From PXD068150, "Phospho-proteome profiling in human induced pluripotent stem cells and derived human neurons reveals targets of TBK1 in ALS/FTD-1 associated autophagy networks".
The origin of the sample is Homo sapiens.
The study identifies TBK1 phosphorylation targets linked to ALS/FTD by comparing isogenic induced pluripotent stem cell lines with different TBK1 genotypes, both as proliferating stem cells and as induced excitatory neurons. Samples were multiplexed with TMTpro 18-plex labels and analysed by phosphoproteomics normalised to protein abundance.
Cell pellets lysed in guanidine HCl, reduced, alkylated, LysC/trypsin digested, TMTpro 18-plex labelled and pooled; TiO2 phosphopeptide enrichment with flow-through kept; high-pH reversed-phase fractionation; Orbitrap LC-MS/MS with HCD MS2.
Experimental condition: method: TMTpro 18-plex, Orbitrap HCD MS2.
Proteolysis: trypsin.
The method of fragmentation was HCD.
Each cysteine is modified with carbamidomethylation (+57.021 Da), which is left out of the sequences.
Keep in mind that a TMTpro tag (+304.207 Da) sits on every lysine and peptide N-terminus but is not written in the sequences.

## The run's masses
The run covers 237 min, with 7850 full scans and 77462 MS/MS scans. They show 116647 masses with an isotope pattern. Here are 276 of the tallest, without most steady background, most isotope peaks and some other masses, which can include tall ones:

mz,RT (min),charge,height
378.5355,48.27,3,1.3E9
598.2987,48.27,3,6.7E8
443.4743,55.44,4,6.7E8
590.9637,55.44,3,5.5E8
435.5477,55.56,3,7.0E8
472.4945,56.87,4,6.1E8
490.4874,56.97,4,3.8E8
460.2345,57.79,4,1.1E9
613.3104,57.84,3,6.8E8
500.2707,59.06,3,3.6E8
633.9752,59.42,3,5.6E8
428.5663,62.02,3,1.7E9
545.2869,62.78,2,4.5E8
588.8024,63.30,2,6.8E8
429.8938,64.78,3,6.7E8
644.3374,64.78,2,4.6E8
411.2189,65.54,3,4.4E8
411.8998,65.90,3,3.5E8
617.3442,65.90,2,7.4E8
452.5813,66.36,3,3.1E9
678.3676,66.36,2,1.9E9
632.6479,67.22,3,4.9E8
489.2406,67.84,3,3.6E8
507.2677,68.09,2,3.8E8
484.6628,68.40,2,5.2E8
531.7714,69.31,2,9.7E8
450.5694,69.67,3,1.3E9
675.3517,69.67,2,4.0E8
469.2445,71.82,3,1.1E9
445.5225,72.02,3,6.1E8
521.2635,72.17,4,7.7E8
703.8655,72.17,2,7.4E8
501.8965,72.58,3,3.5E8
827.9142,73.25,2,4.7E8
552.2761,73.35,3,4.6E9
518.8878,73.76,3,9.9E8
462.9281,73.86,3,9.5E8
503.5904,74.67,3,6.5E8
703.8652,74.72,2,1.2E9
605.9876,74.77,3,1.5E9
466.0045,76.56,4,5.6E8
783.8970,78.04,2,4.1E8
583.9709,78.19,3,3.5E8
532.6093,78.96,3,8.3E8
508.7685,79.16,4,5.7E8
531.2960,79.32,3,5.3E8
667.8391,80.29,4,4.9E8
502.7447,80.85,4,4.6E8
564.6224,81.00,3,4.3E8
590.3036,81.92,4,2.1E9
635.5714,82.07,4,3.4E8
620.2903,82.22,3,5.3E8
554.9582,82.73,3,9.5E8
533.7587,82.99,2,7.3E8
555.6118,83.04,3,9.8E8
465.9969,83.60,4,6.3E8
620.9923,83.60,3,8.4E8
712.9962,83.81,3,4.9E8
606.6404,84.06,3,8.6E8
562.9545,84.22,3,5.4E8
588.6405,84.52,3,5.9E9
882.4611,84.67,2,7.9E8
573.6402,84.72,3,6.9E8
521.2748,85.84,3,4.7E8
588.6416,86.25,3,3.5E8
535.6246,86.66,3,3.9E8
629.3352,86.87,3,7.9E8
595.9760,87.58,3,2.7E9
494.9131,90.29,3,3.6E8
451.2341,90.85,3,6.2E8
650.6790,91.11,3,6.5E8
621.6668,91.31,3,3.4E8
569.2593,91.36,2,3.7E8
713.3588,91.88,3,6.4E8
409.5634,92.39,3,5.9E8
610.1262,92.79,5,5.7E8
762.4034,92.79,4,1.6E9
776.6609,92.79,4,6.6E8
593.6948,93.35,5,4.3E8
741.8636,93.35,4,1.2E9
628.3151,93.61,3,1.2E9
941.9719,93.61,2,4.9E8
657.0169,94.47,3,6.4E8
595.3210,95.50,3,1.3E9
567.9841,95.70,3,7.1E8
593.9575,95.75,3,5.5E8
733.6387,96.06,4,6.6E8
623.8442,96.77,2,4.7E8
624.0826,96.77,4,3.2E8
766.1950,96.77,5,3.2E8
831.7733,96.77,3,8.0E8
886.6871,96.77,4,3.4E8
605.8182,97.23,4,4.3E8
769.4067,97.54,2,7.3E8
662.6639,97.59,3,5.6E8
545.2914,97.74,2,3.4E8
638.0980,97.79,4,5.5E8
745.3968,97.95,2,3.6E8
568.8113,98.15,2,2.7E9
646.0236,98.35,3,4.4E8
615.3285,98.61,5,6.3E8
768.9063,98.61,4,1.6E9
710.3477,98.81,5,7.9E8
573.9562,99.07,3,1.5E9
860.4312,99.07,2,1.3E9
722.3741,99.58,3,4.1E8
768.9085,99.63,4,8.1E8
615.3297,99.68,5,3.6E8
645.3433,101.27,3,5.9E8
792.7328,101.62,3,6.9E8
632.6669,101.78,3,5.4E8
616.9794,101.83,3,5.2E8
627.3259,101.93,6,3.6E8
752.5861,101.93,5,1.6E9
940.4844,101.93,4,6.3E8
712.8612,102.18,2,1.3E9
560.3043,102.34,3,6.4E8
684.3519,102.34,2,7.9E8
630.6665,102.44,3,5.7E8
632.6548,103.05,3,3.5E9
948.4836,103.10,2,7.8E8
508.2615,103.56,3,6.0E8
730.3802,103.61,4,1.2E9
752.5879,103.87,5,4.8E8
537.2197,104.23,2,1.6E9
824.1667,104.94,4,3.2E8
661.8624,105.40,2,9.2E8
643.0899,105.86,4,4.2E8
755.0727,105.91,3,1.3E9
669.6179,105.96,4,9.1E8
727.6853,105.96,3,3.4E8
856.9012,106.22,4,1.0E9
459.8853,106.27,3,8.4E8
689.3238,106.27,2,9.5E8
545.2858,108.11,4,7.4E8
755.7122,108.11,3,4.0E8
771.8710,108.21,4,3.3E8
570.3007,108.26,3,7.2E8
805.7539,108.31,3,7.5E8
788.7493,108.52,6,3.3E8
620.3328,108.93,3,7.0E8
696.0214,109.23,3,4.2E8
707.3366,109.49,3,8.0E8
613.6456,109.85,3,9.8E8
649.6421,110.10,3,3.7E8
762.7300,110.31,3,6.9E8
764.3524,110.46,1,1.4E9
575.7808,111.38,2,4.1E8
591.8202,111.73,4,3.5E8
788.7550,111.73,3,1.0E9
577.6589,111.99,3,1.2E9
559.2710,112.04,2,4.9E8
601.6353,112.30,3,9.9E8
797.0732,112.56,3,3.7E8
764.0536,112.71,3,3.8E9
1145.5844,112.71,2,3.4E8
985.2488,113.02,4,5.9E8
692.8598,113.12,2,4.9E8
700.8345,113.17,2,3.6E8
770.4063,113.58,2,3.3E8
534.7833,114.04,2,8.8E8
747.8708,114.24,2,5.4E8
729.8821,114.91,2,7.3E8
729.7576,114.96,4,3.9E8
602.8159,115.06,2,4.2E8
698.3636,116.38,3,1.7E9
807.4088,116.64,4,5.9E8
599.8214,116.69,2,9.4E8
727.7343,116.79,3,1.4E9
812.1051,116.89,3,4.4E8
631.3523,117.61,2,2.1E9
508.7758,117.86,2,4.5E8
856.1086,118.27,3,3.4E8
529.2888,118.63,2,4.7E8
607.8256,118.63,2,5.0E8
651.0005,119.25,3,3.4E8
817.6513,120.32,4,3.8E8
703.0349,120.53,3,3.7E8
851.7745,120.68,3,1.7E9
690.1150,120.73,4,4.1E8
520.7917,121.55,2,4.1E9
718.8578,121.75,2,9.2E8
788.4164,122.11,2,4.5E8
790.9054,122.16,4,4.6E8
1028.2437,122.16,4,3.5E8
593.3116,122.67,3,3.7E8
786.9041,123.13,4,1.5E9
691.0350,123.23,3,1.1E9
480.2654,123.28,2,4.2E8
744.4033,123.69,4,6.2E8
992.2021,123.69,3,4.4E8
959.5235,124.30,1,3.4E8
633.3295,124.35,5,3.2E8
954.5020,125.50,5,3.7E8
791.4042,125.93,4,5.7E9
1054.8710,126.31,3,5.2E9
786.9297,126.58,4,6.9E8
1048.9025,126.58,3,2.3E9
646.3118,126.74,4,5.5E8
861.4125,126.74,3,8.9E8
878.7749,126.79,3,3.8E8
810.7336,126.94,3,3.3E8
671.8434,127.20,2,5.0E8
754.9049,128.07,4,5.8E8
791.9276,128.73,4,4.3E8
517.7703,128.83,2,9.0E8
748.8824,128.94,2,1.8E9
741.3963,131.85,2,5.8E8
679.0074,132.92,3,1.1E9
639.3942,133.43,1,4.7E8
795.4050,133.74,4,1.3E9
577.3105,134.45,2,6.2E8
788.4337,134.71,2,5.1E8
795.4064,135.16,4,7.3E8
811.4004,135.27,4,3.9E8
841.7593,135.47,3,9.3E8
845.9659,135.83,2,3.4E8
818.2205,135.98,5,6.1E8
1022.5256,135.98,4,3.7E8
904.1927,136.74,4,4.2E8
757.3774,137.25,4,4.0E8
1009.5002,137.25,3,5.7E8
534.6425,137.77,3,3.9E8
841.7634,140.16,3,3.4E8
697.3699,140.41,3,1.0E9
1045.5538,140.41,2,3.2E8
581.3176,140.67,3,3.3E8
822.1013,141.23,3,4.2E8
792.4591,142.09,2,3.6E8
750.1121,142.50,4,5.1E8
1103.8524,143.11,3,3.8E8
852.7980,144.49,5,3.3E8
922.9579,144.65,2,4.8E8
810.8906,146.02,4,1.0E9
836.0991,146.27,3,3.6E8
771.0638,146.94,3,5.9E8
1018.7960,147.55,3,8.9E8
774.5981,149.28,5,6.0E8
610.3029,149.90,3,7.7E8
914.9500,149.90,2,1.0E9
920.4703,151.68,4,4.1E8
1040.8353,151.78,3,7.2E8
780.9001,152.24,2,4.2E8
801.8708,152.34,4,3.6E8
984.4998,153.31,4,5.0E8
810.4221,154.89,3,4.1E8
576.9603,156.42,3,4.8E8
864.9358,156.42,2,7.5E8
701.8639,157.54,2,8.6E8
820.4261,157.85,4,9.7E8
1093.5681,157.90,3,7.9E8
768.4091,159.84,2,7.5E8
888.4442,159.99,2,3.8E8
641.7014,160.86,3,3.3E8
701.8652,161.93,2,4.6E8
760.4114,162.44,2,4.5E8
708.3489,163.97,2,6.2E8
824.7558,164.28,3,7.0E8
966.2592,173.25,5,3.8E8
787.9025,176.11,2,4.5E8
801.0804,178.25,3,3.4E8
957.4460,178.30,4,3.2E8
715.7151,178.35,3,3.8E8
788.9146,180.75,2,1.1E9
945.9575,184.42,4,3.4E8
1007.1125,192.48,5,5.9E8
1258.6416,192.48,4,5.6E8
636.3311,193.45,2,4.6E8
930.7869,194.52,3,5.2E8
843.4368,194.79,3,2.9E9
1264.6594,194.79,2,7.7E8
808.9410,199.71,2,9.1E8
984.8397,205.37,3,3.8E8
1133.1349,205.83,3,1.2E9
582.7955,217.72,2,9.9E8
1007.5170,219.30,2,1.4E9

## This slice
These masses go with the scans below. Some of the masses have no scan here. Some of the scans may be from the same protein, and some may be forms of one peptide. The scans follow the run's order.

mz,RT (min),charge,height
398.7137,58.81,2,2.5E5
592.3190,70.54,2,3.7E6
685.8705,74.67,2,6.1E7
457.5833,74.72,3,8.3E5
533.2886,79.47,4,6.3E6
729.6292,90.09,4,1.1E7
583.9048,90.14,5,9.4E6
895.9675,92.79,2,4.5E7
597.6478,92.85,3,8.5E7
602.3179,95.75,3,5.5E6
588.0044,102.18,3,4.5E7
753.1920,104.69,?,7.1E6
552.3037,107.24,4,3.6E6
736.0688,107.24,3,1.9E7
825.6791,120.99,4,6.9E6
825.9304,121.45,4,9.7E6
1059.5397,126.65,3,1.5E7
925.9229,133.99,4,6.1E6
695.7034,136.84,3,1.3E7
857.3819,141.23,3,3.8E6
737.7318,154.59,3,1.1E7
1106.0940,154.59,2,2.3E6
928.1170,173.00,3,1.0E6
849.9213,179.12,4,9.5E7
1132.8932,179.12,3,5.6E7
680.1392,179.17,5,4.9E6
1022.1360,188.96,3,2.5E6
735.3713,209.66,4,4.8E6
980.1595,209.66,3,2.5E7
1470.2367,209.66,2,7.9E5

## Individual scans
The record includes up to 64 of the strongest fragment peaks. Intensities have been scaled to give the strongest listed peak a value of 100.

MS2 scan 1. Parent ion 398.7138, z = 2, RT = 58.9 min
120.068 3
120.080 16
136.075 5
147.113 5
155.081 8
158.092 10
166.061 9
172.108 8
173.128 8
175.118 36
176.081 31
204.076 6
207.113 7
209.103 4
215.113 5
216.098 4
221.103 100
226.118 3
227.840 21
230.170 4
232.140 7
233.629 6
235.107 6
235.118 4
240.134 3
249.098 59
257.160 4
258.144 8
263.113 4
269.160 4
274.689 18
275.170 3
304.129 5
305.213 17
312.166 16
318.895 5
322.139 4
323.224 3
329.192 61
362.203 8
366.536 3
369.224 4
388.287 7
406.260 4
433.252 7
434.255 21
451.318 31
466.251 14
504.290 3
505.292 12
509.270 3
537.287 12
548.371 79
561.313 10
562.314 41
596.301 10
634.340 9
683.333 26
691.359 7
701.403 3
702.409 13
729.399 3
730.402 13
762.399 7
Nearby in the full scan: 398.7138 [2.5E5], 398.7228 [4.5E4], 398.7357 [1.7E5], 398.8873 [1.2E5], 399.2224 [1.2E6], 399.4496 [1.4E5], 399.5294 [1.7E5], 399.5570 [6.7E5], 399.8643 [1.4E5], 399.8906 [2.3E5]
Best match: no confident match
A peptide near this m/z would explain some peaks: EAGPAHPGR (3+), giving y1 175.118, y2 232.140, y3 329.192, y4 466.251, b2 505.292, y5 537.287, b3 562.314, y6 634.340, y7 691.359, b5 730.402, y8 762.399

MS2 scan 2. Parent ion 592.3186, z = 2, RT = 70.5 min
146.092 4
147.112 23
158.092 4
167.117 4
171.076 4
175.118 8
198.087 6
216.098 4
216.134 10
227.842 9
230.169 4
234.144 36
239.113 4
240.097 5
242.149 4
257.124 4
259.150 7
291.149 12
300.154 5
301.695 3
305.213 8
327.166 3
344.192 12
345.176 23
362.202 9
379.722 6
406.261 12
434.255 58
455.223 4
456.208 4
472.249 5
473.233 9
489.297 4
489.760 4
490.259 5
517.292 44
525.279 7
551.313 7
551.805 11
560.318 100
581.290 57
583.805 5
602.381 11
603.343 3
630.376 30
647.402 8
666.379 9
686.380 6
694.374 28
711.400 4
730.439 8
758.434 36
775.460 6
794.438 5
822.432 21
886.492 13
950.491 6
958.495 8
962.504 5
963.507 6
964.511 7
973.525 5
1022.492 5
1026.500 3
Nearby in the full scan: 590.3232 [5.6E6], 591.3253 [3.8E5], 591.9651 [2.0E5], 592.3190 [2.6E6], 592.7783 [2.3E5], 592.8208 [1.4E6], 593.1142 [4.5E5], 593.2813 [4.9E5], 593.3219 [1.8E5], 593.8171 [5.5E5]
Best match: EM[Oxidation]LDTVR (low)
From: Molybdenum cofactor biosynthesis protein 1 (MOCS1, Q9NZB8), if the peptide is right
Explained peaks:
158.092 y1-NH3
175.118 y1
305.213 cleaved tag
406.261 a1
434.255 b1
472.249 y4-H2O
473.233 y4-NH3
490.259 y4
517.292 b2-CH4SO
560.318 precursor-CH4SO++
581.290 b2
583.805 precursor-NH3++
603.343 y5
630.376 b3-CH4SO
666.379 a3
686.380 y6-CH4SO
694.374 b3

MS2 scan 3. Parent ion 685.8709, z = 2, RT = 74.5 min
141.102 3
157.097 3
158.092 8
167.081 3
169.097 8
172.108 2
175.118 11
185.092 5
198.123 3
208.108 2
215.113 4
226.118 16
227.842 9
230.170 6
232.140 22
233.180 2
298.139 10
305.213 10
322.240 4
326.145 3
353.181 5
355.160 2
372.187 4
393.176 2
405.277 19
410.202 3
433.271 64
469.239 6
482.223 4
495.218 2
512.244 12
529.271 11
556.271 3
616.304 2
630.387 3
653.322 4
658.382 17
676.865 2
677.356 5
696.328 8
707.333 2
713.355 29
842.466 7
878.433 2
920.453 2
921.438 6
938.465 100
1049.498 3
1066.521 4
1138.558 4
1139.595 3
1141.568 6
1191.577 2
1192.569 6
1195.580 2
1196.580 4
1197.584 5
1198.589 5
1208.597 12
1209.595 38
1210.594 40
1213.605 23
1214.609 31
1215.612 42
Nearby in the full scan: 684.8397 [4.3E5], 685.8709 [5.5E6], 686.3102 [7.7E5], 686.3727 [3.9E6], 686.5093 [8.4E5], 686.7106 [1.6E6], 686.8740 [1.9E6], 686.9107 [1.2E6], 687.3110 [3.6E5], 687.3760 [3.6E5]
Best match: QPQPSPAEGR (very high)
From: Methionine--tRNA ligase, cytoplasmic (MARS1, P56192)
Explained peaks:
141.102 internal-PA-CO
157.097 internal-PS-CO
158.092 y1-NH3
167.081 internal-PS-H2O
169.097 internal-PA
175.118 y1
185.092 internal-PS
198.123 internal-PQ-CO
215.113 y2-NH3
226.118 internal-PQ
232.140 y2
298.139 internal-PAE
305.213 cleaved tag
353.181 internal-PSPA
355.160 internal-PAEG
405.277 a1
410.202 internal-PQPS
433.271 b1
482.223 internal-PSPAE
512.244 y5-NH3
529.271 y5
616.304 y6
630.387 a3
658.382 b3
676.865 precursor-H2O++
677.356 precursor-NH3++
696.328 y7-NH3
713.355 y7
842.466 b5
920.453 y9-H2O
921.438 y9-NH3
938.465 y9
1139.595 b8

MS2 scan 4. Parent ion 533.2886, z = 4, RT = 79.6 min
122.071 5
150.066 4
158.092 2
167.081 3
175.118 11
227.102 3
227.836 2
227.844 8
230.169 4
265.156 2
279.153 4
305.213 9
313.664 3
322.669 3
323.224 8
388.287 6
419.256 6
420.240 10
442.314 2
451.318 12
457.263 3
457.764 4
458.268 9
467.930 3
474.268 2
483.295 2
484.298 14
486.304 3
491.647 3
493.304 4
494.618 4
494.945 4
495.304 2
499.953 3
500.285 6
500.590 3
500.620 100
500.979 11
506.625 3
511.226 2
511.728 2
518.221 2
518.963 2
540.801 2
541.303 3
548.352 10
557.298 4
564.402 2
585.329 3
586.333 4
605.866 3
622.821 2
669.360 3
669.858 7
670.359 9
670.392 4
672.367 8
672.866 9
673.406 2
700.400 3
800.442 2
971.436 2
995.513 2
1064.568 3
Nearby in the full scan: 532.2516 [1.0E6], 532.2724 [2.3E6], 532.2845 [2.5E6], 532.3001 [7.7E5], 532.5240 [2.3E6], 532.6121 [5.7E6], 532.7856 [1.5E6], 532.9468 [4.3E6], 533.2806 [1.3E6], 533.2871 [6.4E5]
Best match: DHSM[Oxidation]EDPDKK (high)
From: (E3-independent) E2 ubiquitin-conjugating enzyme (UBE2O, Q9C0C9)
Explained peaks:
279.153 b2++
305.213 cleaved tag
313.664 b3-H2O++
322.669 b3++
420.240 b1
442.314 y2++
451.318 y1
518.221 b6++
548.352 y4++
557.298 b2
605.866 y5++
670.392 y6++
971.436 b6-CH4SO

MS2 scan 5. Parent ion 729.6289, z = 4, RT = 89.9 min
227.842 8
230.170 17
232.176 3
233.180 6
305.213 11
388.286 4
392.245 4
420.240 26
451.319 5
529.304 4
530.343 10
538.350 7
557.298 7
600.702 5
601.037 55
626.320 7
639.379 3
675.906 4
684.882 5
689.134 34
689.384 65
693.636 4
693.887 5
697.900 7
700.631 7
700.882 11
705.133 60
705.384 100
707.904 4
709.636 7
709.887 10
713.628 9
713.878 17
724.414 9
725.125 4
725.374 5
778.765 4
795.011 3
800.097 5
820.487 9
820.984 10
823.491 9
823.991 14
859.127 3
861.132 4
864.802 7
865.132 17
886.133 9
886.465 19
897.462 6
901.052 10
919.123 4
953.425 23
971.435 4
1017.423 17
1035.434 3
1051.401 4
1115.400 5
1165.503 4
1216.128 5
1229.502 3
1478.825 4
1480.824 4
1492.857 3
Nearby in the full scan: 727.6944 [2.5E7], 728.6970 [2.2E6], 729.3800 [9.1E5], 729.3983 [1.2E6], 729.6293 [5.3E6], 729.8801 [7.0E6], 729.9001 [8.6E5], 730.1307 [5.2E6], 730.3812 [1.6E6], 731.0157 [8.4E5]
Relative to scan 4, the neutral mass is about 785.36 Da heavier. The peaks in common include scan 4's b1, b2 and y1.
Best match: DHS[Phospho]M[Oxidation]EDPDKKGESK (very high)
From: (E3-independent) E2 ubiquitin-conjugating enzyme (UBE2O, Q9C0C9)
Explained peaks:
305.213 cleaved tag
392.245 a1
420.240 b1
451.319 y1
529.304 a2
530.343 y6+++
538.350 y2
557.298 b2
601.037 y8+++
626.320 b3-H3PO4
639.379 y9+++
705.133 precursor-H3PO4++++
705.384 precursor-H3PO4++++ isotope
713.628 precursor-CH4SO++++
713.878 precursor-CH4SO++++ isotope
724.414 y4
725.125 precursor-H2O++++
725.374 precursor-NH3++++
795.011 y6++
901.052 y8++
1017.423 b6-H3PO4
1051.401 b6-CH4SO
1115.400 b6
1229.502 b8-H3PO4

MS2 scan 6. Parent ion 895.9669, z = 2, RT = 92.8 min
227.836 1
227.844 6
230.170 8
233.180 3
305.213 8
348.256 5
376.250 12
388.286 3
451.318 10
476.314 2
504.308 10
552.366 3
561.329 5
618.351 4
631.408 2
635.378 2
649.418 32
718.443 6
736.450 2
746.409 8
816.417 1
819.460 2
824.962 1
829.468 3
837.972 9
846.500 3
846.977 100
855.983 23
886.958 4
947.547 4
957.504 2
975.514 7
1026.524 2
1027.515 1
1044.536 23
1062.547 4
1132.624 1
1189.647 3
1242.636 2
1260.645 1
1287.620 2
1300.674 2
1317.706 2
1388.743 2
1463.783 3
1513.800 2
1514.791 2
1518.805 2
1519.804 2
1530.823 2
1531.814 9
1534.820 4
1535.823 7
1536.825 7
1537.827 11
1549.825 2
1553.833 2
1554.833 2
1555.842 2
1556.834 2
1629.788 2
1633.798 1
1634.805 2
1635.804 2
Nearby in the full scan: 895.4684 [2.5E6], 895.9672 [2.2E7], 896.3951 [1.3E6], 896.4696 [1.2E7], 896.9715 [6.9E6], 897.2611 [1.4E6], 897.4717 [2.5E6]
Best match: AQGGQTQS[Phospho]PTK (very high)
From: Adenylyl cyclase-associated protein 2 (CAP2, P40123)
Explained peaks:
305.213 cleaved tag
348.256 a1
376.250 b1
451.318 y1
476.314 a2
504.308 b2
552.366 y2
561.329 b3
618.351 b4
631.408 y3-H2O
649.418 y3
718.443 y4-H3PO4
746.409 b5
816.417 y4
846.500 y5-H3PO4
846.977 precursor-H3PO4++
886.958 precursor-H2O++
947.547 y6-H3PO4
957.504 b7-H2O
975.514 b7
1027.515 y6-H2O
1044.536 b8-H3PO4
1132.624 y8-H3PO4
1189.647 y9-H3PO4
1242.636 b10-H3PO4
1287.620 y9
1317.706 y10-H3PO4

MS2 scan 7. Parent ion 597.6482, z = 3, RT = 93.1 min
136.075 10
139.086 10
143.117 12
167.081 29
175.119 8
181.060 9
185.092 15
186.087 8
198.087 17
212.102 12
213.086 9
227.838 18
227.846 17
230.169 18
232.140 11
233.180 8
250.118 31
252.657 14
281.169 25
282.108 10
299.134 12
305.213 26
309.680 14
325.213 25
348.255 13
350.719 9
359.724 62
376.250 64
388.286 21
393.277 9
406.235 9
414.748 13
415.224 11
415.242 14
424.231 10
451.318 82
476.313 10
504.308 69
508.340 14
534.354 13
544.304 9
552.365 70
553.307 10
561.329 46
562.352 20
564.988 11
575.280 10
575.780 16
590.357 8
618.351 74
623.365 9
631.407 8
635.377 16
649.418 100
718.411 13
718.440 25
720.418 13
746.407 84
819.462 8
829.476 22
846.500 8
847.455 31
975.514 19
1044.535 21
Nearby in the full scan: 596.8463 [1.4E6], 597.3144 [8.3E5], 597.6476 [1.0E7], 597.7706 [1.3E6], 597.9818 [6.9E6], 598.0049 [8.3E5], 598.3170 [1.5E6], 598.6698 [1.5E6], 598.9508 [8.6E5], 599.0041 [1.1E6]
Same neutral mass as scan 6, in a different charge state and at about the same time. Shared peaks include that scan's b2, b3, b4, b5, b7, y1, y2 and y3.
Best match: AQGGQTQS[Phospho]PTK (very high)
From: Adenylyl cyclase-associated protein 2 (CAP2, P40123)
Explained peaks:
186.087 internal-QG
305.213 cleaved tag
325.213 y3++
348.255 a1
359.724 y4-H3PO4++
376.250 b1
451.318 y1
476.313 a2
504.308 b2
534.354 y2-H2O
544.304 b3-NH3
552.365 y2
561.329 b3
564.988 precursor-H3PO4+++
590.357 a4
618.351 b4
631.407 y3-H2O
649.418 y3
718.411 a5
718.440 y4-H3PO4
746.407 b5
819.462 a6
846.500 y5-H3PO4
847.455 b6
975.514 b7
1044.535 b8-H3PO4

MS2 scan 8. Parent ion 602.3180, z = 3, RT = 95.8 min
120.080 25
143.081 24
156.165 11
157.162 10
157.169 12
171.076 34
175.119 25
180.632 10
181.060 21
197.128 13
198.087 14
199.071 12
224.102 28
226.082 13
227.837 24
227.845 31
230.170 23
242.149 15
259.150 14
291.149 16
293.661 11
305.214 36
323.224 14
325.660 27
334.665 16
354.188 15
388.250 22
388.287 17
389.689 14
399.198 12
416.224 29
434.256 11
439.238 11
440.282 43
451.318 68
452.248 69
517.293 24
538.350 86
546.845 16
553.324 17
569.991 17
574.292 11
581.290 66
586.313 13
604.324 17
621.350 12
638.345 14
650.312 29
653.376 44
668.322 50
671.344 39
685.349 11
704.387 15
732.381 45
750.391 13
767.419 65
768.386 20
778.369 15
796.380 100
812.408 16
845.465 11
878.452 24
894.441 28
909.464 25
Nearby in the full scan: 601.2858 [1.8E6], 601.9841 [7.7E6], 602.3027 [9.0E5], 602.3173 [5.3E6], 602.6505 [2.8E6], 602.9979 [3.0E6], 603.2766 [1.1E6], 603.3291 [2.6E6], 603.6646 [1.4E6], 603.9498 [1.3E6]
Best match: M[Oxidation]ESQLQNDSK as its M+1 isotope (very high)
From: Structural maintenance of chromosomes protein 4 (SMC4, Q9NTJ3)
Explained peaks:
242.149 internal-QL
305.214 cleaved tag
439.238 y5-H2O++
451.318 y1
452.248 b1
517.293 b2-CH4SO
538.350 y2
581.290 b2
604.324 b3-CH4SO
650.312 b3-H2O
653.376 y3
668.322 b3
732.381 b4-CH4SO
750.391 y4-NH3
767.419 y4
768.386 a4
778.369 b4-H2O
796.380 b4
845.465 b5-CH4SO
878.452 y5-NH3
909.464 b5

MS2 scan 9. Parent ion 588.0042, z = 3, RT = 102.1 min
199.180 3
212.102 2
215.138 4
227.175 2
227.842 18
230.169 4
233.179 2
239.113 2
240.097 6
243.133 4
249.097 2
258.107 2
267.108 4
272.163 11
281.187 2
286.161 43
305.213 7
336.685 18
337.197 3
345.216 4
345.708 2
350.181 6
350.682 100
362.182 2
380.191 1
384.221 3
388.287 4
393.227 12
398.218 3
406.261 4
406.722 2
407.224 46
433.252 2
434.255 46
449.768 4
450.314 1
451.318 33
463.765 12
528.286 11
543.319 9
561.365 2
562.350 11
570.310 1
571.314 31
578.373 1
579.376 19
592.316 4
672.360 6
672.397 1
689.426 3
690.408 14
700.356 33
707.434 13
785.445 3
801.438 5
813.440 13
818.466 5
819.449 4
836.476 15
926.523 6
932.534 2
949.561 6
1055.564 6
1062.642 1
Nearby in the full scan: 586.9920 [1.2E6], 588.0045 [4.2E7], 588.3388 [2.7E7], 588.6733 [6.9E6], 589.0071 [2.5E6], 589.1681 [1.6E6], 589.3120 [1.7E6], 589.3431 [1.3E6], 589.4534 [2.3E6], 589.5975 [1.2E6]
Best match: EHELLEQQK (very high)
From: Splicing factor 3B subunit 2 (SF3B2, Q13435)
Explained peaks:
199.180 internal-LL-CO
215.138 internal-EL-CO
227.175 internal-LL
239.113 internal-HE-CO
240.097 internal-EQ-H2O
243.133 internal-EL
249.097 internal-HE-H2O
258.107 internal-EQ
267.108 internal-HE
286.161 b2++
305.213 cleaved tag
345.708 y3-NH3++
350.682 b3++
362.182 internal-HEL-H2O
380.191 internal-HEL
398.218 b4-H2O++
406.261 a1
407.224 b4++
434.255 b1
451.318 y1
463.765 b5++
528.286 b6++
543.319 a2
561.365 y2-H2O
562.350 y2-NH3
571.314 b2
579.376 y2
592.316 b7++
672.360 a3
689.426 y3-H2O
690.408 y3-NH3
700.356 b3
707.434 y3
785.445 a4
813.440 b4
818.466 y4-H2O
819.449 y4-NH3
836.476 y4
926.523 b5
932.534 y5-NH3
949.561 y5
1055.564 b6
1062.642 y6

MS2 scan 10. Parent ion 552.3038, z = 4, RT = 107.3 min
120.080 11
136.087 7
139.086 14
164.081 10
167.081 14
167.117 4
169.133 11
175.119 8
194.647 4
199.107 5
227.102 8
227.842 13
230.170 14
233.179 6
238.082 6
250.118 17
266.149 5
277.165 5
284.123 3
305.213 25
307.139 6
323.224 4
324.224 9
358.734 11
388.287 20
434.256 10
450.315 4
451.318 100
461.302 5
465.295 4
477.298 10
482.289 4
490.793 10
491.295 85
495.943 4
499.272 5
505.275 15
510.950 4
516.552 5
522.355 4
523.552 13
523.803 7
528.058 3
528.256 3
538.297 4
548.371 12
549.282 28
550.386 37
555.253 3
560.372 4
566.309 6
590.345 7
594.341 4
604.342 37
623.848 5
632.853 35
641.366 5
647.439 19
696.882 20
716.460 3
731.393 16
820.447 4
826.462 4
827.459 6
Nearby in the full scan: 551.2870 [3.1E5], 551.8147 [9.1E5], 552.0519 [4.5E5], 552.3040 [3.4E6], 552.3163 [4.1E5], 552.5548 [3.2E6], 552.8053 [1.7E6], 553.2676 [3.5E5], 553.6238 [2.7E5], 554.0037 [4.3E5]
Best match: EDKPEGQS[Phospho]PVK (very high)
From: (E3-independent) E2 ubiquitin-conjugating enzyme (UBE2O, Q9C0C9)
Explained peaks:
199.107 internal-PE-CO
227.102 internal-PE
284.123 internal-PEG
305.213 cleaved tag
324.224 y3++
358.734 y4-H3PO4++
434.256 b1
451.318 y1
482.289 b3-H2O++
491.295 b3++
549.282 b2
550.386 y2
604.342 b5++
623.848 b6-H2O++
632.853 b6++
647.439 y3
696.882 b7++
716.460 y4-H3PO4
731.393 b8-H3PO4++
820.447 y9-H2O++

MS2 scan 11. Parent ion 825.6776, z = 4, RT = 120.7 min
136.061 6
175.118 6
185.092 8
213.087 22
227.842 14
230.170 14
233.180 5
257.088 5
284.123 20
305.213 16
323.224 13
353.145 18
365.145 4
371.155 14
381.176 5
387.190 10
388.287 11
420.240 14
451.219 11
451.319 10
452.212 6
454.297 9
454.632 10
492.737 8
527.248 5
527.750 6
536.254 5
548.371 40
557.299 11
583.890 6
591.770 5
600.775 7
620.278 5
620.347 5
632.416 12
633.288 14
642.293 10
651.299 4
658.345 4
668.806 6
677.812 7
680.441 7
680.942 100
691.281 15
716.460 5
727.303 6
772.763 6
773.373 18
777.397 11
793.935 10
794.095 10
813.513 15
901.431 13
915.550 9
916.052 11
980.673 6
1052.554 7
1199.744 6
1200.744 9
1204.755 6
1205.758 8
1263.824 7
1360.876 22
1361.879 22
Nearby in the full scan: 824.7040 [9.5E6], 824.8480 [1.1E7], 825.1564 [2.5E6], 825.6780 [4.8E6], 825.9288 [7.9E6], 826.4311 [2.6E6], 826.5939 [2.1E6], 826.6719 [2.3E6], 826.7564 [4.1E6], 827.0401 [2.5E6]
Best match: DHTDQT[Phospho]SETAPDASVPPSVKPK (moderate); DHTDQTS[Phospho]ETAPDASVPPSVKPK (very low)
The site of the modification is ambiguous.
From: (E3-independent) E2 ubiquitin-conjugating enzyme (UBE2O, Q9C0C9)
Explained peaks (best match):
185.092 internal-PS
213.087 internal-PD
284.123 internal-APD
305.213 cleaved tag
371.155 internal-PDAS
387.190 b4++
420.240 b1
451.219 b5++
451.319 y1
454.297 y7+++
454.632 y7+++ isotope
492.737 b6-H3PO4++
536.254 b7-H3PO4++
548.371 y2
557.299 b2
583.890 y5++
600.775 b8-H3PO4++
632.416 y6++
651.299 b9-H3PO4++
658.345 b3
680.942 y7++
691.281 b9-H2O++
716.460 internal-PSVK
773.373 b4
813.513 internal-PPSVK
901.431 b5
915.550 y12++
916.052 y12++ isotope
980.673 y3
1263.824 y6
1360.876 y7
1361.879 y7 isotope

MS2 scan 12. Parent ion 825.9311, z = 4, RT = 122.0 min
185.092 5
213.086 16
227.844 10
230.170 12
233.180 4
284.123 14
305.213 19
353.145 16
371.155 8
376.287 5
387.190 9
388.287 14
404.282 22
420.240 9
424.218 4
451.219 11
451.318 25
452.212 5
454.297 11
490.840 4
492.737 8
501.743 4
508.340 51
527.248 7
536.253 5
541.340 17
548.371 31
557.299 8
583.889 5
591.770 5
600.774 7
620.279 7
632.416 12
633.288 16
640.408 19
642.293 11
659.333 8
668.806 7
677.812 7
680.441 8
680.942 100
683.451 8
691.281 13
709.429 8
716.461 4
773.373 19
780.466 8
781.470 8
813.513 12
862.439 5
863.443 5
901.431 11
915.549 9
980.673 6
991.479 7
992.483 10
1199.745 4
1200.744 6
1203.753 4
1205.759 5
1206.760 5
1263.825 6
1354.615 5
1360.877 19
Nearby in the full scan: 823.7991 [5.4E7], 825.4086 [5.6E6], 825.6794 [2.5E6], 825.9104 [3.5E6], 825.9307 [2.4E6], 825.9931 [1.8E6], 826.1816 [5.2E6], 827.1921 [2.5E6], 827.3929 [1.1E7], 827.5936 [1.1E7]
Best match: DHTDQTS[Phospho]ETAPDASVPPSVKPK as its M+1 isotope (moderate); DHTDQT[Phospho]SETAPDASVPPSVKPK as its M+1 isotope (very low)
The site of the modification is ambiguous.
From: (E3-independent) E2 ubiquitin-conjugating enzyme (UBE2O, Q9C0C9)
Explained peaks (best match):
185.092 internal-PS
213.086 internal-PD
284.123 internal-APD
305.213 cleaved tag
371.155 internal-PDAS
387.190 b4++
420.240 b1
451.219 b5++
451.318 y1
454.297 y7+++
490.840 y3++
492.737 b6-H2O++
501.743 b6++
536.253 b7-H3PO4++
548.371 y2
557.299 b2
583.889 y5++
600.774 b8-H3PO4++
632.416 y6++
680.942 y7++
691.281 b9-H2O++
716.461 internal-PSVK
773.373 b4
813.513 internal-PPSVK
901.431 b5
915.549 y12++
980.673 y3
1263.825 y6
1360.877 y7

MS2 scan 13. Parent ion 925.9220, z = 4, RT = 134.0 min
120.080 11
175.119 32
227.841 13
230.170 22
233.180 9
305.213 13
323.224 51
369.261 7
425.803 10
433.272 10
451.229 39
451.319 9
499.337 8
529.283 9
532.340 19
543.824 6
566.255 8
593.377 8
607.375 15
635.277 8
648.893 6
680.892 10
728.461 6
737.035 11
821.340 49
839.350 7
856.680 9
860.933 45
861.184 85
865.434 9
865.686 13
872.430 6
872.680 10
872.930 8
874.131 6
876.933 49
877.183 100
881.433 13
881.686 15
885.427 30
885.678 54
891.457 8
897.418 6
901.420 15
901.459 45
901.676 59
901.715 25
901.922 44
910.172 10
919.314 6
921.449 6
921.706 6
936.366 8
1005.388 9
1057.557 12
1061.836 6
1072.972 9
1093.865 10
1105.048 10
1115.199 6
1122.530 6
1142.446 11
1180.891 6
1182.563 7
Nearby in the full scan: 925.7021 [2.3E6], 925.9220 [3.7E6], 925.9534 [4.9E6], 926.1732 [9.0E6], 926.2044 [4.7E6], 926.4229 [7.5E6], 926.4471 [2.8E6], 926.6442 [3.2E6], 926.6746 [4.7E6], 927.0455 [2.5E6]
Best match: unknown

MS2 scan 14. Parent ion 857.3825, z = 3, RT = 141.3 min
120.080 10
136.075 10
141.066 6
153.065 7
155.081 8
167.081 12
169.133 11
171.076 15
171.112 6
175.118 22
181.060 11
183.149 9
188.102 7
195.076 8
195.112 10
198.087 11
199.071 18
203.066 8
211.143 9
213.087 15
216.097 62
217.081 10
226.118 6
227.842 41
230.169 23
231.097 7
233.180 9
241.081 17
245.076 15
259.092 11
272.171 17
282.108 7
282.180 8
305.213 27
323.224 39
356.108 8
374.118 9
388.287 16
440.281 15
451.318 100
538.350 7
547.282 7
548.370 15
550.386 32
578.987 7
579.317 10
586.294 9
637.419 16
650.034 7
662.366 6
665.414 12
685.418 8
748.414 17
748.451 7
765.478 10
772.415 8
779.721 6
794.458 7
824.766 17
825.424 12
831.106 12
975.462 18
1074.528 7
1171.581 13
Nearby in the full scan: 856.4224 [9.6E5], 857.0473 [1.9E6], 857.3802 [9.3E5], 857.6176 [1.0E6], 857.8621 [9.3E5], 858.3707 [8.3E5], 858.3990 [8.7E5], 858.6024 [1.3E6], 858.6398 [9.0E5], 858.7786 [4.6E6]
Best match: SLGGES[Phospho]SGGTT[Phospho]PVGSFHTEAAR as its M+1 isotope (very low); SLGGES[Phospho]S[Phospho]GGTTPVGSFHTEAAR as its M+1 isotope (very low); SLGGESS[Phospho]GGTT[Phospho]PVGSFHTEAAR as its M+1 isotope (very low); SLGGES[Phospho]SGGT[Phospho]TPVGSFHTEAAR as its M+1 isotope (very low)
The site of the modification is ambiguous.
From: Rho guanine nucleotide exchange factor 11 (ARHGEF11, O15085), if the peptide is right
Explained peaks (best match):
120.080 immonium F
175.118 y1
305.213 cleaved tag
547.282 y5
586.294 y11++
748.414 b5
975.462 y9
1074.528 y10
1171.581 y11

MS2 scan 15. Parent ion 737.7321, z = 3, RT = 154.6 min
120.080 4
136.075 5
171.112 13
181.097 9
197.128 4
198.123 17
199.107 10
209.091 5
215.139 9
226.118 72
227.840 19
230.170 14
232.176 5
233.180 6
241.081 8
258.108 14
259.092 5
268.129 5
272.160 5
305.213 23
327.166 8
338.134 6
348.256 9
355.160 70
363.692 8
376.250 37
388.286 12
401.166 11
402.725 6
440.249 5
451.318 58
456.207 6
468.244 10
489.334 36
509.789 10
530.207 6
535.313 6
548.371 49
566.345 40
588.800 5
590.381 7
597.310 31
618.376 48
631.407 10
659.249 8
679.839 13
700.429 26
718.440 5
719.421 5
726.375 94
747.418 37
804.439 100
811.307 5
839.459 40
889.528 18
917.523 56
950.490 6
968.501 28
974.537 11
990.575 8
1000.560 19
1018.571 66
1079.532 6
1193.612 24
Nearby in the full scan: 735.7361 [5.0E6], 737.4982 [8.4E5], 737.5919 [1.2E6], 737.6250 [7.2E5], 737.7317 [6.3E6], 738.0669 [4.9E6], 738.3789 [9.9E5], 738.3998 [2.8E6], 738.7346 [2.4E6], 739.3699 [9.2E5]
Best match: ALEEGLTPQEICDK (very high)
From: Methionine--tRNA ligase, cytoplasmic (MARS1, P56192)
Explained peaks:
171.112 internal-GL
181.097 internal-TP-H2O
197.128 internal-LT-H2O
198.123 internal-PQ-CO
199.107 internal-TP
215.139 internal-LT
226.118 internal-PQ
241.081 internal-EE-H2O
258.108 internal-QE
259.092 internal-EE
272.160 internal-GLT
305.213 cleaved tag
327.166 internal-TPQ
348.256 a1
355.160 internal-PQE
363.692 y3++
376.250 b1
440.249 internal-LTPQ
451.318 y1
456.207 internal-TPQE
468.244 internal-PQEI
489.334 b2
566.345 y2
588.800 y7-NH3++
590.381 a3
597.310 y7++
618.376 b3
719.421 a4
726.375 y3
747.418 b4
804.439 b5
839.459 y4
889.528 a6
917.523 b6
950.490 y5-H2O
968.501 y5
990.575 a7
1000.560 b7-H2O
1018.571 b7
1079.532 y6-NH3
1193.612 y7

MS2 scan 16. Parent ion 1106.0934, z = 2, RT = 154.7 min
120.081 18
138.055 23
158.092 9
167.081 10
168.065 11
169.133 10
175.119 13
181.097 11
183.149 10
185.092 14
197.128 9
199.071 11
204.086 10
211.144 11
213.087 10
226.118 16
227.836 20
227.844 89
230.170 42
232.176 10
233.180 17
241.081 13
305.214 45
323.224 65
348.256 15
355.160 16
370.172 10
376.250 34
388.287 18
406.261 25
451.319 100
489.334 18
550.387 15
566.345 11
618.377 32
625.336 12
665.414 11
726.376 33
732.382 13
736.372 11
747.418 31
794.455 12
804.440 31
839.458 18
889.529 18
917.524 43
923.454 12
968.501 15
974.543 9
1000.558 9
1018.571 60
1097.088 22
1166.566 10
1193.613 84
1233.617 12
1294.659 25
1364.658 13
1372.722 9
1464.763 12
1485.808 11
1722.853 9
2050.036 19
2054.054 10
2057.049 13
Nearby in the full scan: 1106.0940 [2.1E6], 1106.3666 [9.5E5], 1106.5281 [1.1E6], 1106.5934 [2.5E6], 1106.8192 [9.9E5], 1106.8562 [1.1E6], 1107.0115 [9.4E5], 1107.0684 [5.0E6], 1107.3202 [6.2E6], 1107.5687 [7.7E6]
Same neutral mass as scan 15, at another charge and at about the same time. Recurring here: scan 15's b6, b7, y1, y2, y3, y4, y5 and y7.
Best match: ALEEGLTPQEICDK (very high)
From: Methionine--tRNA ligase, cytoplasmic (MARS1, P56192)
Explained peaks:
226.118 internal-PQ
305.214 cleaved tag
348.256 a1
355.160 internal-PQE
376.250 b1
451.319 y1
489.334 b2
566.345 y2
618.377 b3
726.376 y3
747.418 b4
804.440 b5
839.458 y4
889.529 a6
917.524 b6
968.501 y5
1000.558 b7-H2O
1018.571 b7
1097.088 precursor-H2O++
1193.613 y7
1294.659 y8
1372.722 b10
1464.763 y10
1485.808 b11
1722.853 y12

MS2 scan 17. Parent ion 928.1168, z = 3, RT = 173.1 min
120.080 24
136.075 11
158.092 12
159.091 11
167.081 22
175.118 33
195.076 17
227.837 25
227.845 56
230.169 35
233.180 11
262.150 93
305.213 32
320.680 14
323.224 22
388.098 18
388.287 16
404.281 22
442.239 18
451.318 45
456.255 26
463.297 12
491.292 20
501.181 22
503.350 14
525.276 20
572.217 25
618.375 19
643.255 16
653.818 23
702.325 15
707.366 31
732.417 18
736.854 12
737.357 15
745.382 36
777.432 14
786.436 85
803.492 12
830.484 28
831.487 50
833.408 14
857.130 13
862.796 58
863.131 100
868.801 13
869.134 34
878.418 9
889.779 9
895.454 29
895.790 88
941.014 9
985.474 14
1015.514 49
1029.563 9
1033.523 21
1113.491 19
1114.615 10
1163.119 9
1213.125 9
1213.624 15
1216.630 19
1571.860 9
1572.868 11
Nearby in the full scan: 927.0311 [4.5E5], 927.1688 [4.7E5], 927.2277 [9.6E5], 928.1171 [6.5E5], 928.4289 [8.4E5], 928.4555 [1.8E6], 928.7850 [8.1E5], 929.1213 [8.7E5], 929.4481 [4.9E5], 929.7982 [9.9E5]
Best match: WTDGS[Phospho]LS[Phospho]PPAKEPLASDSR (high); WT[Phospho]DGSLS[Phospho]PPAKEPLASDSR (very low)
The site of the modification is ambiguous.
From: Rho guanine nucleotide exchange factor 11 (ARHGEF11, O15085)
Explained peaks (best match):
158.092 y1-NH3
159.091 immonium W
175.118 y1
262.150 y2
305.213 cleaved tag
463.297 a1
491.292 b1
707.366 b3
745.382 y7
777.432 y12-H2O++
786.436 y12++
833.408 b5-H3PO4
895.454 precursor-H3PO4+++
895.790 precursor-H3PO4+++ isotope
1113.491 b7-H3PO4
1571.860 y12
1572.868 y12 isotope

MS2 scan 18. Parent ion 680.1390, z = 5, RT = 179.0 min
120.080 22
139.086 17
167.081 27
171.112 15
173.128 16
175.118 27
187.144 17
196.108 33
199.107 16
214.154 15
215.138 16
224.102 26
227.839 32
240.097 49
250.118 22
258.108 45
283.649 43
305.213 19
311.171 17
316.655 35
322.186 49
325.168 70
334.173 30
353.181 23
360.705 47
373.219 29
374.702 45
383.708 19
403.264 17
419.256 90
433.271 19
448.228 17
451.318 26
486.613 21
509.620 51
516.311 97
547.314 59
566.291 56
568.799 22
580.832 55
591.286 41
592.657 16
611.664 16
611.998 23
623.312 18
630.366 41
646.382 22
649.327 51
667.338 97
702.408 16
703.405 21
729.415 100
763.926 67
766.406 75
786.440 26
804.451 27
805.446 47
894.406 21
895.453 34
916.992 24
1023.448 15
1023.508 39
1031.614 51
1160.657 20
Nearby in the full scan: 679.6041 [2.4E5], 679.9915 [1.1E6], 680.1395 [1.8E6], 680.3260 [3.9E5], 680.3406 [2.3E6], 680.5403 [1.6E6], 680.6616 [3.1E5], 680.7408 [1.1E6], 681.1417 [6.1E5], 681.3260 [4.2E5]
Best match: NM[Oxidation]TVEQLLTGS[Phospho]PTS[Phospho]PTVEPEKPTR (moderate); NM[Oxidation]TVEQLLT[Phospho]GSPTS[Phospho]PTVEPEKPTR (very low); NM[Oxidation]TVEQLLTGSPT[Phospho]S[Phospho]PTVEPEKPTR (very low)
The site of the modification is ambiguous.
From: (E3-independent) E2 ubiquitin-conjugating enzyme (UBE2O, Q9C0C9)
Explained peaks (best match):
171.112 internal-PT-CO
175.118 y1
187.144 internal-LT-CO
199.107 internal-PT
215.138 internal-LT
240.097 internal-EQ-H2O
258.108 internal-EQ
305.213 cleaved tag
373.219 y3
403.264 y4++
419.256 b1
486.613 y10+++
516.311 y6++
566.291 b2
580.832 y7++
630.366 y8++
649.327 b3-H2O
667.338 b3
702.408 b4-CH4SO
729.415 y10++
763.926 y11-H3PO4++
766.406 b4
895.453 b5
1023.508 b6
1031.614 y6
1160.657 y7

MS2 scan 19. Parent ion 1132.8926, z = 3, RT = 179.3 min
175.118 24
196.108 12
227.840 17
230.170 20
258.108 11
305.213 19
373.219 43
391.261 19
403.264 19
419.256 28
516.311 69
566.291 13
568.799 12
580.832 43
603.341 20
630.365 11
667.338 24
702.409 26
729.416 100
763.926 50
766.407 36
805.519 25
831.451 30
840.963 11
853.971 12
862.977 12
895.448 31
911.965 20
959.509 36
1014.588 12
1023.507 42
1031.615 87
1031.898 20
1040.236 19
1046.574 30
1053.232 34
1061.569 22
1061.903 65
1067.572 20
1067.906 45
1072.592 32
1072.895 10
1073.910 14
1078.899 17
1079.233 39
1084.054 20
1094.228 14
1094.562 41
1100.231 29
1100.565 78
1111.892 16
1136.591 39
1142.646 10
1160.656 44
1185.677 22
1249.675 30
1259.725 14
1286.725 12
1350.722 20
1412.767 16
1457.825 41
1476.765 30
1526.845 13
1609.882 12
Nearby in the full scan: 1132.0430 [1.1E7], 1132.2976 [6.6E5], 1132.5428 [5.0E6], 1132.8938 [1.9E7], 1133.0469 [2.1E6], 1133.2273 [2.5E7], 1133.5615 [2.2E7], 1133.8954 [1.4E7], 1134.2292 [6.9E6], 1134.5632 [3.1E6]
Best match: NM[Oxidation]TVEQLLTGS[Phospho]PTS[Phospho]PTVEPEKPTR (very high)
From: (E3-independent) E2 ubiquitin-conjugating enzyme (UBE2O, Q9C0C9)
Explained peaks:
175.118 y1
258.108 internal-EQ
305.213 cleaved tag
373.219 y3
391.261 a1
403.264 y4++
419.256 b1
516.311 y6++
566.291 b2
580.832 y7++
603.341 b3-CH4SO
630.365 y8++
667.338 b3
702.409 b4-CH4SO
729.416 y10++
763.926 y11-H3PO4++
766.407 b4
805.519 y4
831.451 b5-CH4SO
862.977 y13-H3PO4++
895.448 b5
911.965 y13++
959.509 b6-CH4SO
1014.588 y6-NH3
1023.507 b6
1031.615 y6
1072.592 b7-CH4SO
1100.231 precursor-H3PO4+++
1100.565 precursor-H3PO4+++ isotope
1136.591 b7
1142.646 y7-H2O
1160.656 y7
1185.677 b8-CH4SO
1249.675 b8
1259.725 y8
1286.725 b9-CH4SO
1350.722 b9
1457.825 y10
1476.765 b11-H3PO4
1526.845 y11-H3PO4

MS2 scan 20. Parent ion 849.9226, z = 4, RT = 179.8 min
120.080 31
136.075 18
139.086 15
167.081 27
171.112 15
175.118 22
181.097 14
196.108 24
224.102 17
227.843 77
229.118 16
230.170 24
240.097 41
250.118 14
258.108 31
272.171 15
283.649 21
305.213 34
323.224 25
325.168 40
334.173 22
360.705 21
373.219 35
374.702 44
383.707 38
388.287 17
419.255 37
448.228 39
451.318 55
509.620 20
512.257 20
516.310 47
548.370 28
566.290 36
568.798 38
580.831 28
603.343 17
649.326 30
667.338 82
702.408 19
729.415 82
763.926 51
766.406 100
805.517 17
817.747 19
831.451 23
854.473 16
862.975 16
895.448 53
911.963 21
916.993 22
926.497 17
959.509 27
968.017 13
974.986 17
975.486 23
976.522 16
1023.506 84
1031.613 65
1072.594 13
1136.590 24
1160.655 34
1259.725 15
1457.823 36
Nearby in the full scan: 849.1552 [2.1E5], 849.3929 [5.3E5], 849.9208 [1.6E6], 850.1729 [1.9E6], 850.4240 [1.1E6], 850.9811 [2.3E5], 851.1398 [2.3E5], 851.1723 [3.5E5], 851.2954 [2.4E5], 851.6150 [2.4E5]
Same neutral mass as scan 19, in a different charge state and at about the same time. Shared peaks include that scan's y6, y6++, y7, y7++, y8, y10, y10++ and y13++.
Best match: NM[Oxidation]TVEQLLTGS[Phospho]PTS[Phospho]PTVEPEKPTR (high)
From: (E3-independent) E2 ubiquitin-conjugating enzyme (UBE2O, Q9C0C9)
Explained peaks:
175.118 y1
229.118 internal-VE
240.097 internal-EQ-H2O
258.108 internal-EQ
305.213 cleaved tag
373.219 y3
419.255 b1
516.310 y6++
566.290 b2
580.831 y7++
603.343 b3-CH4SO
649.326 b3-H2O
667.338 b3
702.408 b4-CH4SO
729.415 y10++
763.926 y11-H3PO4++
766.406 b4
805.517 y4
831.451 b5-CH4SO
862.975 y13-H3PO4++
895.448 b5
911.963 y13++
959.509 b6-CH4SO
974.986 y15-H3PO4++
975.486 y15-H3PO4++ isotope
1023.506 b6
1031.613 y6
1072.594 b7-CH4SO
1136.590 b7
1160.655 y7
1259.725 y8
1457.823 y10

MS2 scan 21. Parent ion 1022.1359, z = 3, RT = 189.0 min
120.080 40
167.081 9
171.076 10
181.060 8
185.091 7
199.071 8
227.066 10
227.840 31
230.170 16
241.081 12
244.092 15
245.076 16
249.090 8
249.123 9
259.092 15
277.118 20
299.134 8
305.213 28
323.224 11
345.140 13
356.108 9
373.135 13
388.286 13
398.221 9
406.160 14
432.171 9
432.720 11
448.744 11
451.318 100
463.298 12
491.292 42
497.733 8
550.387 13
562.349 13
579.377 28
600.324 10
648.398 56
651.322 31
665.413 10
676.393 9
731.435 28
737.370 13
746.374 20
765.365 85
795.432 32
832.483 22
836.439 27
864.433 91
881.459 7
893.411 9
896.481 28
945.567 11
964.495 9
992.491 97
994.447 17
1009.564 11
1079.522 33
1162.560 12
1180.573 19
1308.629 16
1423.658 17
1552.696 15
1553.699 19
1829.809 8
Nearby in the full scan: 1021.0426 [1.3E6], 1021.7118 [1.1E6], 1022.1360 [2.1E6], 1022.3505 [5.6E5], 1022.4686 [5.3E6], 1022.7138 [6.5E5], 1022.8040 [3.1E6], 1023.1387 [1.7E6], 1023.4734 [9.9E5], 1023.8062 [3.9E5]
Best match: WCNVQSTQDEFEELTM[Oxidation]S[Phospho]QK (very high)
From: Deoxycytidine kinase (DCK, P27707)
Explained peaks:
120.080 immonium F
227.066 internal-DE-H2O
241.081 internal-EE-H2O
244.092 internal-QD
245.076 internal-DE
249.090 internal-TM[Oxidation]
249.123 internal-EF-CO
259.092 internal-EE
277.118 internal-EF
305.213 cleaved tag
345.140 internal-TQD
373.135 internal-QDE
398.221 y4-H3PO4++
406.160 internal-EFE
432.171 internal-STQD
448.744 y5-H3PO4++
451.318 y1
463.298 a1
491.292 b1
497.733 y5++
562.349 y2-NH3
579.377 y2
648.398 y3-H3PO4
651.322 b2
737.370 a3
746.374 y3
765.365 b3
795.432 y4-H3PO4
836.439 a4
864.433 b4
893.411 y4
896.481 y5-H3PO4
964.495 a5
992.491 b5
994.447 y5
1009.564 y6-H3PO4
1079.522 b6
1162.560 b7-H2O
1180.573 b7
1308.629 b8
1423.658 b9
1552.696 b10
1553.699 b10 isotope

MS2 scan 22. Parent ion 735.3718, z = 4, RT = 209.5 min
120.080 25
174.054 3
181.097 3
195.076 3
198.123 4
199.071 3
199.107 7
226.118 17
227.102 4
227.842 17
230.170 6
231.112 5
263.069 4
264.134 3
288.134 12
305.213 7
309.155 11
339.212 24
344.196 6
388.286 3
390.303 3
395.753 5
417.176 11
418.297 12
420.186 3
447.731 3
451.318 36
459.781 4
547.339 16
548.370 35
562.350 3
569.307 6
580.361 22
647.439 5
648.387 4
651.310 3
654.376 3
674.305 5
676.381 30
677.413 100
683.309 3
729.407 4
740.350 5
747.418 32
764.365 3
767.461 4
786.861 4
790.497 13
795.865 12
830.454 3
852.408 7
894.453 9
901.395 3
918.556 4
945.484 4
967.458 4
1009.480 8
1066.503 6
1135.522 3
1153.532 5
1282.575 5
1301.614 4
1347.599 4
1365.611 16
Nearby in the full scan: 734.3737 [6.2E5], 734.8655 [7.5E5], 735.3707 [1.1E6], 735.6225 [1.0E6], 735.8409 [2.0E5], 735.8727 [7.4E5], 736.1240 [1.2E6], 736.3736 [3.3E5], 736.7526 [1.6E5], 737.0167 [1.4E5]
Best match: IEEAM[Oxidation]DGSET[Phospho]PQLFTVLPEK (very high)
From: Splicing factor 3B subunit 2 (SF3B2, Q13435)
Explained peaks:
120.080 immonium F
198.123 internal-PQ-CO
199.107 internal-PE-CO
226.118 internal-PQ
227.102 internal-PE
263.069 internal-M[Oxidation]D
305.213 cleaved tag
339.212 y3++
390.303 a1
395.753 y4++
418.297 b1
451.318 y1
547.339 b2
562.350 y2-H2O
580.361 y2
648.387 a3
676.381 b3
677.413 y3
729.407 b4-H2O
747.418 b4
790.497 y4
830.454 b5-CH4SO
894.453 b5
945.484 b6-CH4SO
1009.480 b6
1066.503 b7
1135.522 b8-H2O
1153.532 b8
1282.575 b9
1365.611 b10-H3PO4

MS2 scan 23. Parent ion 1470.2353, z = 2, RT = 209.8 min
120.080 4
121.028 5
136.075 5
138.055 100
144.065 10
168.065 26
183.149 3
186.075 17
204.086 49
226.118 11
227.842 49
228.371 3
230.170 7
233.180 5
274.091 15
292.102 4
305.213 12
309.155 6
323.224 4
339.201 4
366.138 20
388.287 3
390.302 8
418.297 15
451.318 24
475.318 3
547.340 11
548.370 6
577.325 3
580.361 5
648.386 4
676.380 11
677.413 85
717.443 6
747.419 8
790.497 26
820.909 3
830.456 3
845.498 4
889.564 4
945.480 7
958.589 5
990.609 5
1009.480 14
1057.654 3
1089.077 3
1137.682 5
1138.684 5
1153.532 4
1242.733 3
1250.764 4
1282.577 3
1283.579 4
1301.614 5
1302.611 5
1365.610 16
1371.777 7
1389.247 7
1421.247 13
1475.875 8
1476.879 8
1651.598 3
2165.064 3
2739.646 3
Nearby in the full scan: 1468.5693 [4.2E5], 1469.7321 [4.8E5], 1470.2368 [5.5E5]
Best match: IEEAM[Oxidation]DGSET[Phospho]PQLFTVLPEK as its M+1 isotope (very high)
From: Splicing factor 3B subunit 2 (SF3B2, Q13435)
Explained peaks:
120.080 immonium F
305.213 cleaved tag
339.201 internal-PQL
390.302 a1
418.297 b1
451.318 y1
547.340 b2
580.361 y2
648.386 a3
676.380 b3
677.413 y3
747.419 b4
790.497 y4
830.456 b5-CH4SO
889.564 y5
945.480 b6-CH4SO
990.609 y6
1009.480 b6
1137.682 y7
1138.684 y7 isotope
1153.532 b8
1250.764 y8
1282.577 b9
1283.579 b9 isotope
1365.610 b10-H3PO4
1475.875 y10
1476.879 y10 isotope

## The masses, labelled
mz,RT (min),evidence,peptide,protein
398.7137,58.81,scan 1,unassigned,-
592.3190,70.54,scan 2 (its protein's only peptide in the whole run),EM[Oxidation]LDTVR (only a guess),"MOCS1, if the peptide is right (rests on one peptide)"
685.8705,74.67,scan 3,QPQPSPAEGR,MARS1
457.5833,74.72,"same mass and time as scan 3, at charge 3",QPQPSPAEGR,MARS1
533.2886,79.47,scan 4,DHSM[Oxidation]EDPDKK,UBE2O
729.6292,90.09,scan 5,DHS[Phospho]M[Oxidation]EDPDKKGESK,UBE2O
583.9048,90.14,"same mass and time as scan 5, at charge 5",DHS[Phospho]M[Oxidation]EDPDKKGESK,UBE2O
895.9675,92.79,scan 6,AQGGQTQS[Phospho]PTK,CAP2
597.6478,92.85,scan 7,AQGGQTQS[Phospho]PTK,CAP2
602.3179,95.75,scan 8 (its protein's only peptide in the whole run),M[Oxidation]ESQLQNDSK as its M+1 isotope,SMC4 (rests on one peptide)
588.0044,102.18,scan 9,EHELLEQQK,SF3B2
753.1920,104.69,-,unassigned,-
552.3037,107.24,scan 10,EDKPEGQS[Phospho]PVK,UBE2O
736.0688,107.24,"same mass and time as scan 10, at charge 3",EDKPEGQS[Phospho]PVK,UBE2O
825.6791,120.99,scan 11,DHTDQT[Phospho]SETAPDASVPPSVKPK (site uncertain),UBE2O
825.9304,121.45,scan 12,DHTDQTS[Phospho]ETAPDASVPPSVKPK as its M+1 isotope (site uncertain),UBE2O
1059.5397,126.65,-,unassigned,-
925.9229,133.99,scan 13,unassigned,-
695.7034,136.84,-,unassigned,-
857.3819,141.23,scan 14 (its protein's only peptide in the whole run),SLGGES[Phospho]SGGTT[Phospho]PVGSFHTEAAR as its M+1 isotope (only a guess),"ARHGEF11, if the peptide is right (rests on one peptide)"
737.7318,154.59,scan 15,ALEEGLTPQEICDK,MARS1
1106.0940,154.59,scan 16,ALEEGLTPQEICDK,MARS1
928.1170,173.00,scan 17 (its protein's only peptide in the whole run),WTDGS[Phospho]LS[Phospho]PPAKEPLASDSR (site uncertain),ARHGEF11 (rests on one peptide)
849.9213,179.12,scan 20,NM[Oxidation]TVEQLLTGS[Phospho]PTS[Phospho]PTVEPEKPTR,UBE2O
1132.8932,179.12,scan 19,NM[Oxidation]TVEQLLTGS[Phospho]PTS[Phospho]PTVEPEKPTR,UBE2O
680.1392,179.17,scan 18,NM[Oxidation]TVEQLLTGS[Phospho]PTS[Phospho]PTVEPEKPTR (site uncertain),UBE2O
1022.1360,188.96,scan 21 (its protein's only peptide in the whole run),WCNVQSTQDEFEELTM[Oxidation]S[Phospho]QK,DCK (rests on one peptide)
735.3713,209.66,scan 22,IEEAM[Oxidation]DGSET[Phospho]PQLFTVLPEK,SF3B2
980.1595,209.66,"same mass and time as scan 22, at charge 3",IEEAM[Oxidation]DGSET[Phospho]PQLFTVLPEK,SF3B2
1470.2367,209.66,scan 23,IEEAM[Oxidation]DGSET[Phospho]PQLFTVLPEK as its M+1 isotope,SF3B2

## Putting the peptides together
- Scans 3, 15 and 16: 2 peptides of Methionine--tRNA ligase, cytoplasmic (MARS1, P56192). These scans cover residues 205-214 and 322-335 of its 900 residues.
- Scans 4, 5, 10, 11, 12, 18, 19 and 20: 5 peptides of (E3-independent) E2 ubiquitin-conjugating enzyme (UBE2O, Q9C0C9). These scans cover residues 409-422, 826-849, 889-899 and 1214-1235 of its 1292 residues.
- Scans 9, 22 and 23: 2 peptides of Splicing factor 3B subunit 2 (SF3B2, Q13435). These scans cover residues 174-182 and 771-790 of its 895 residues.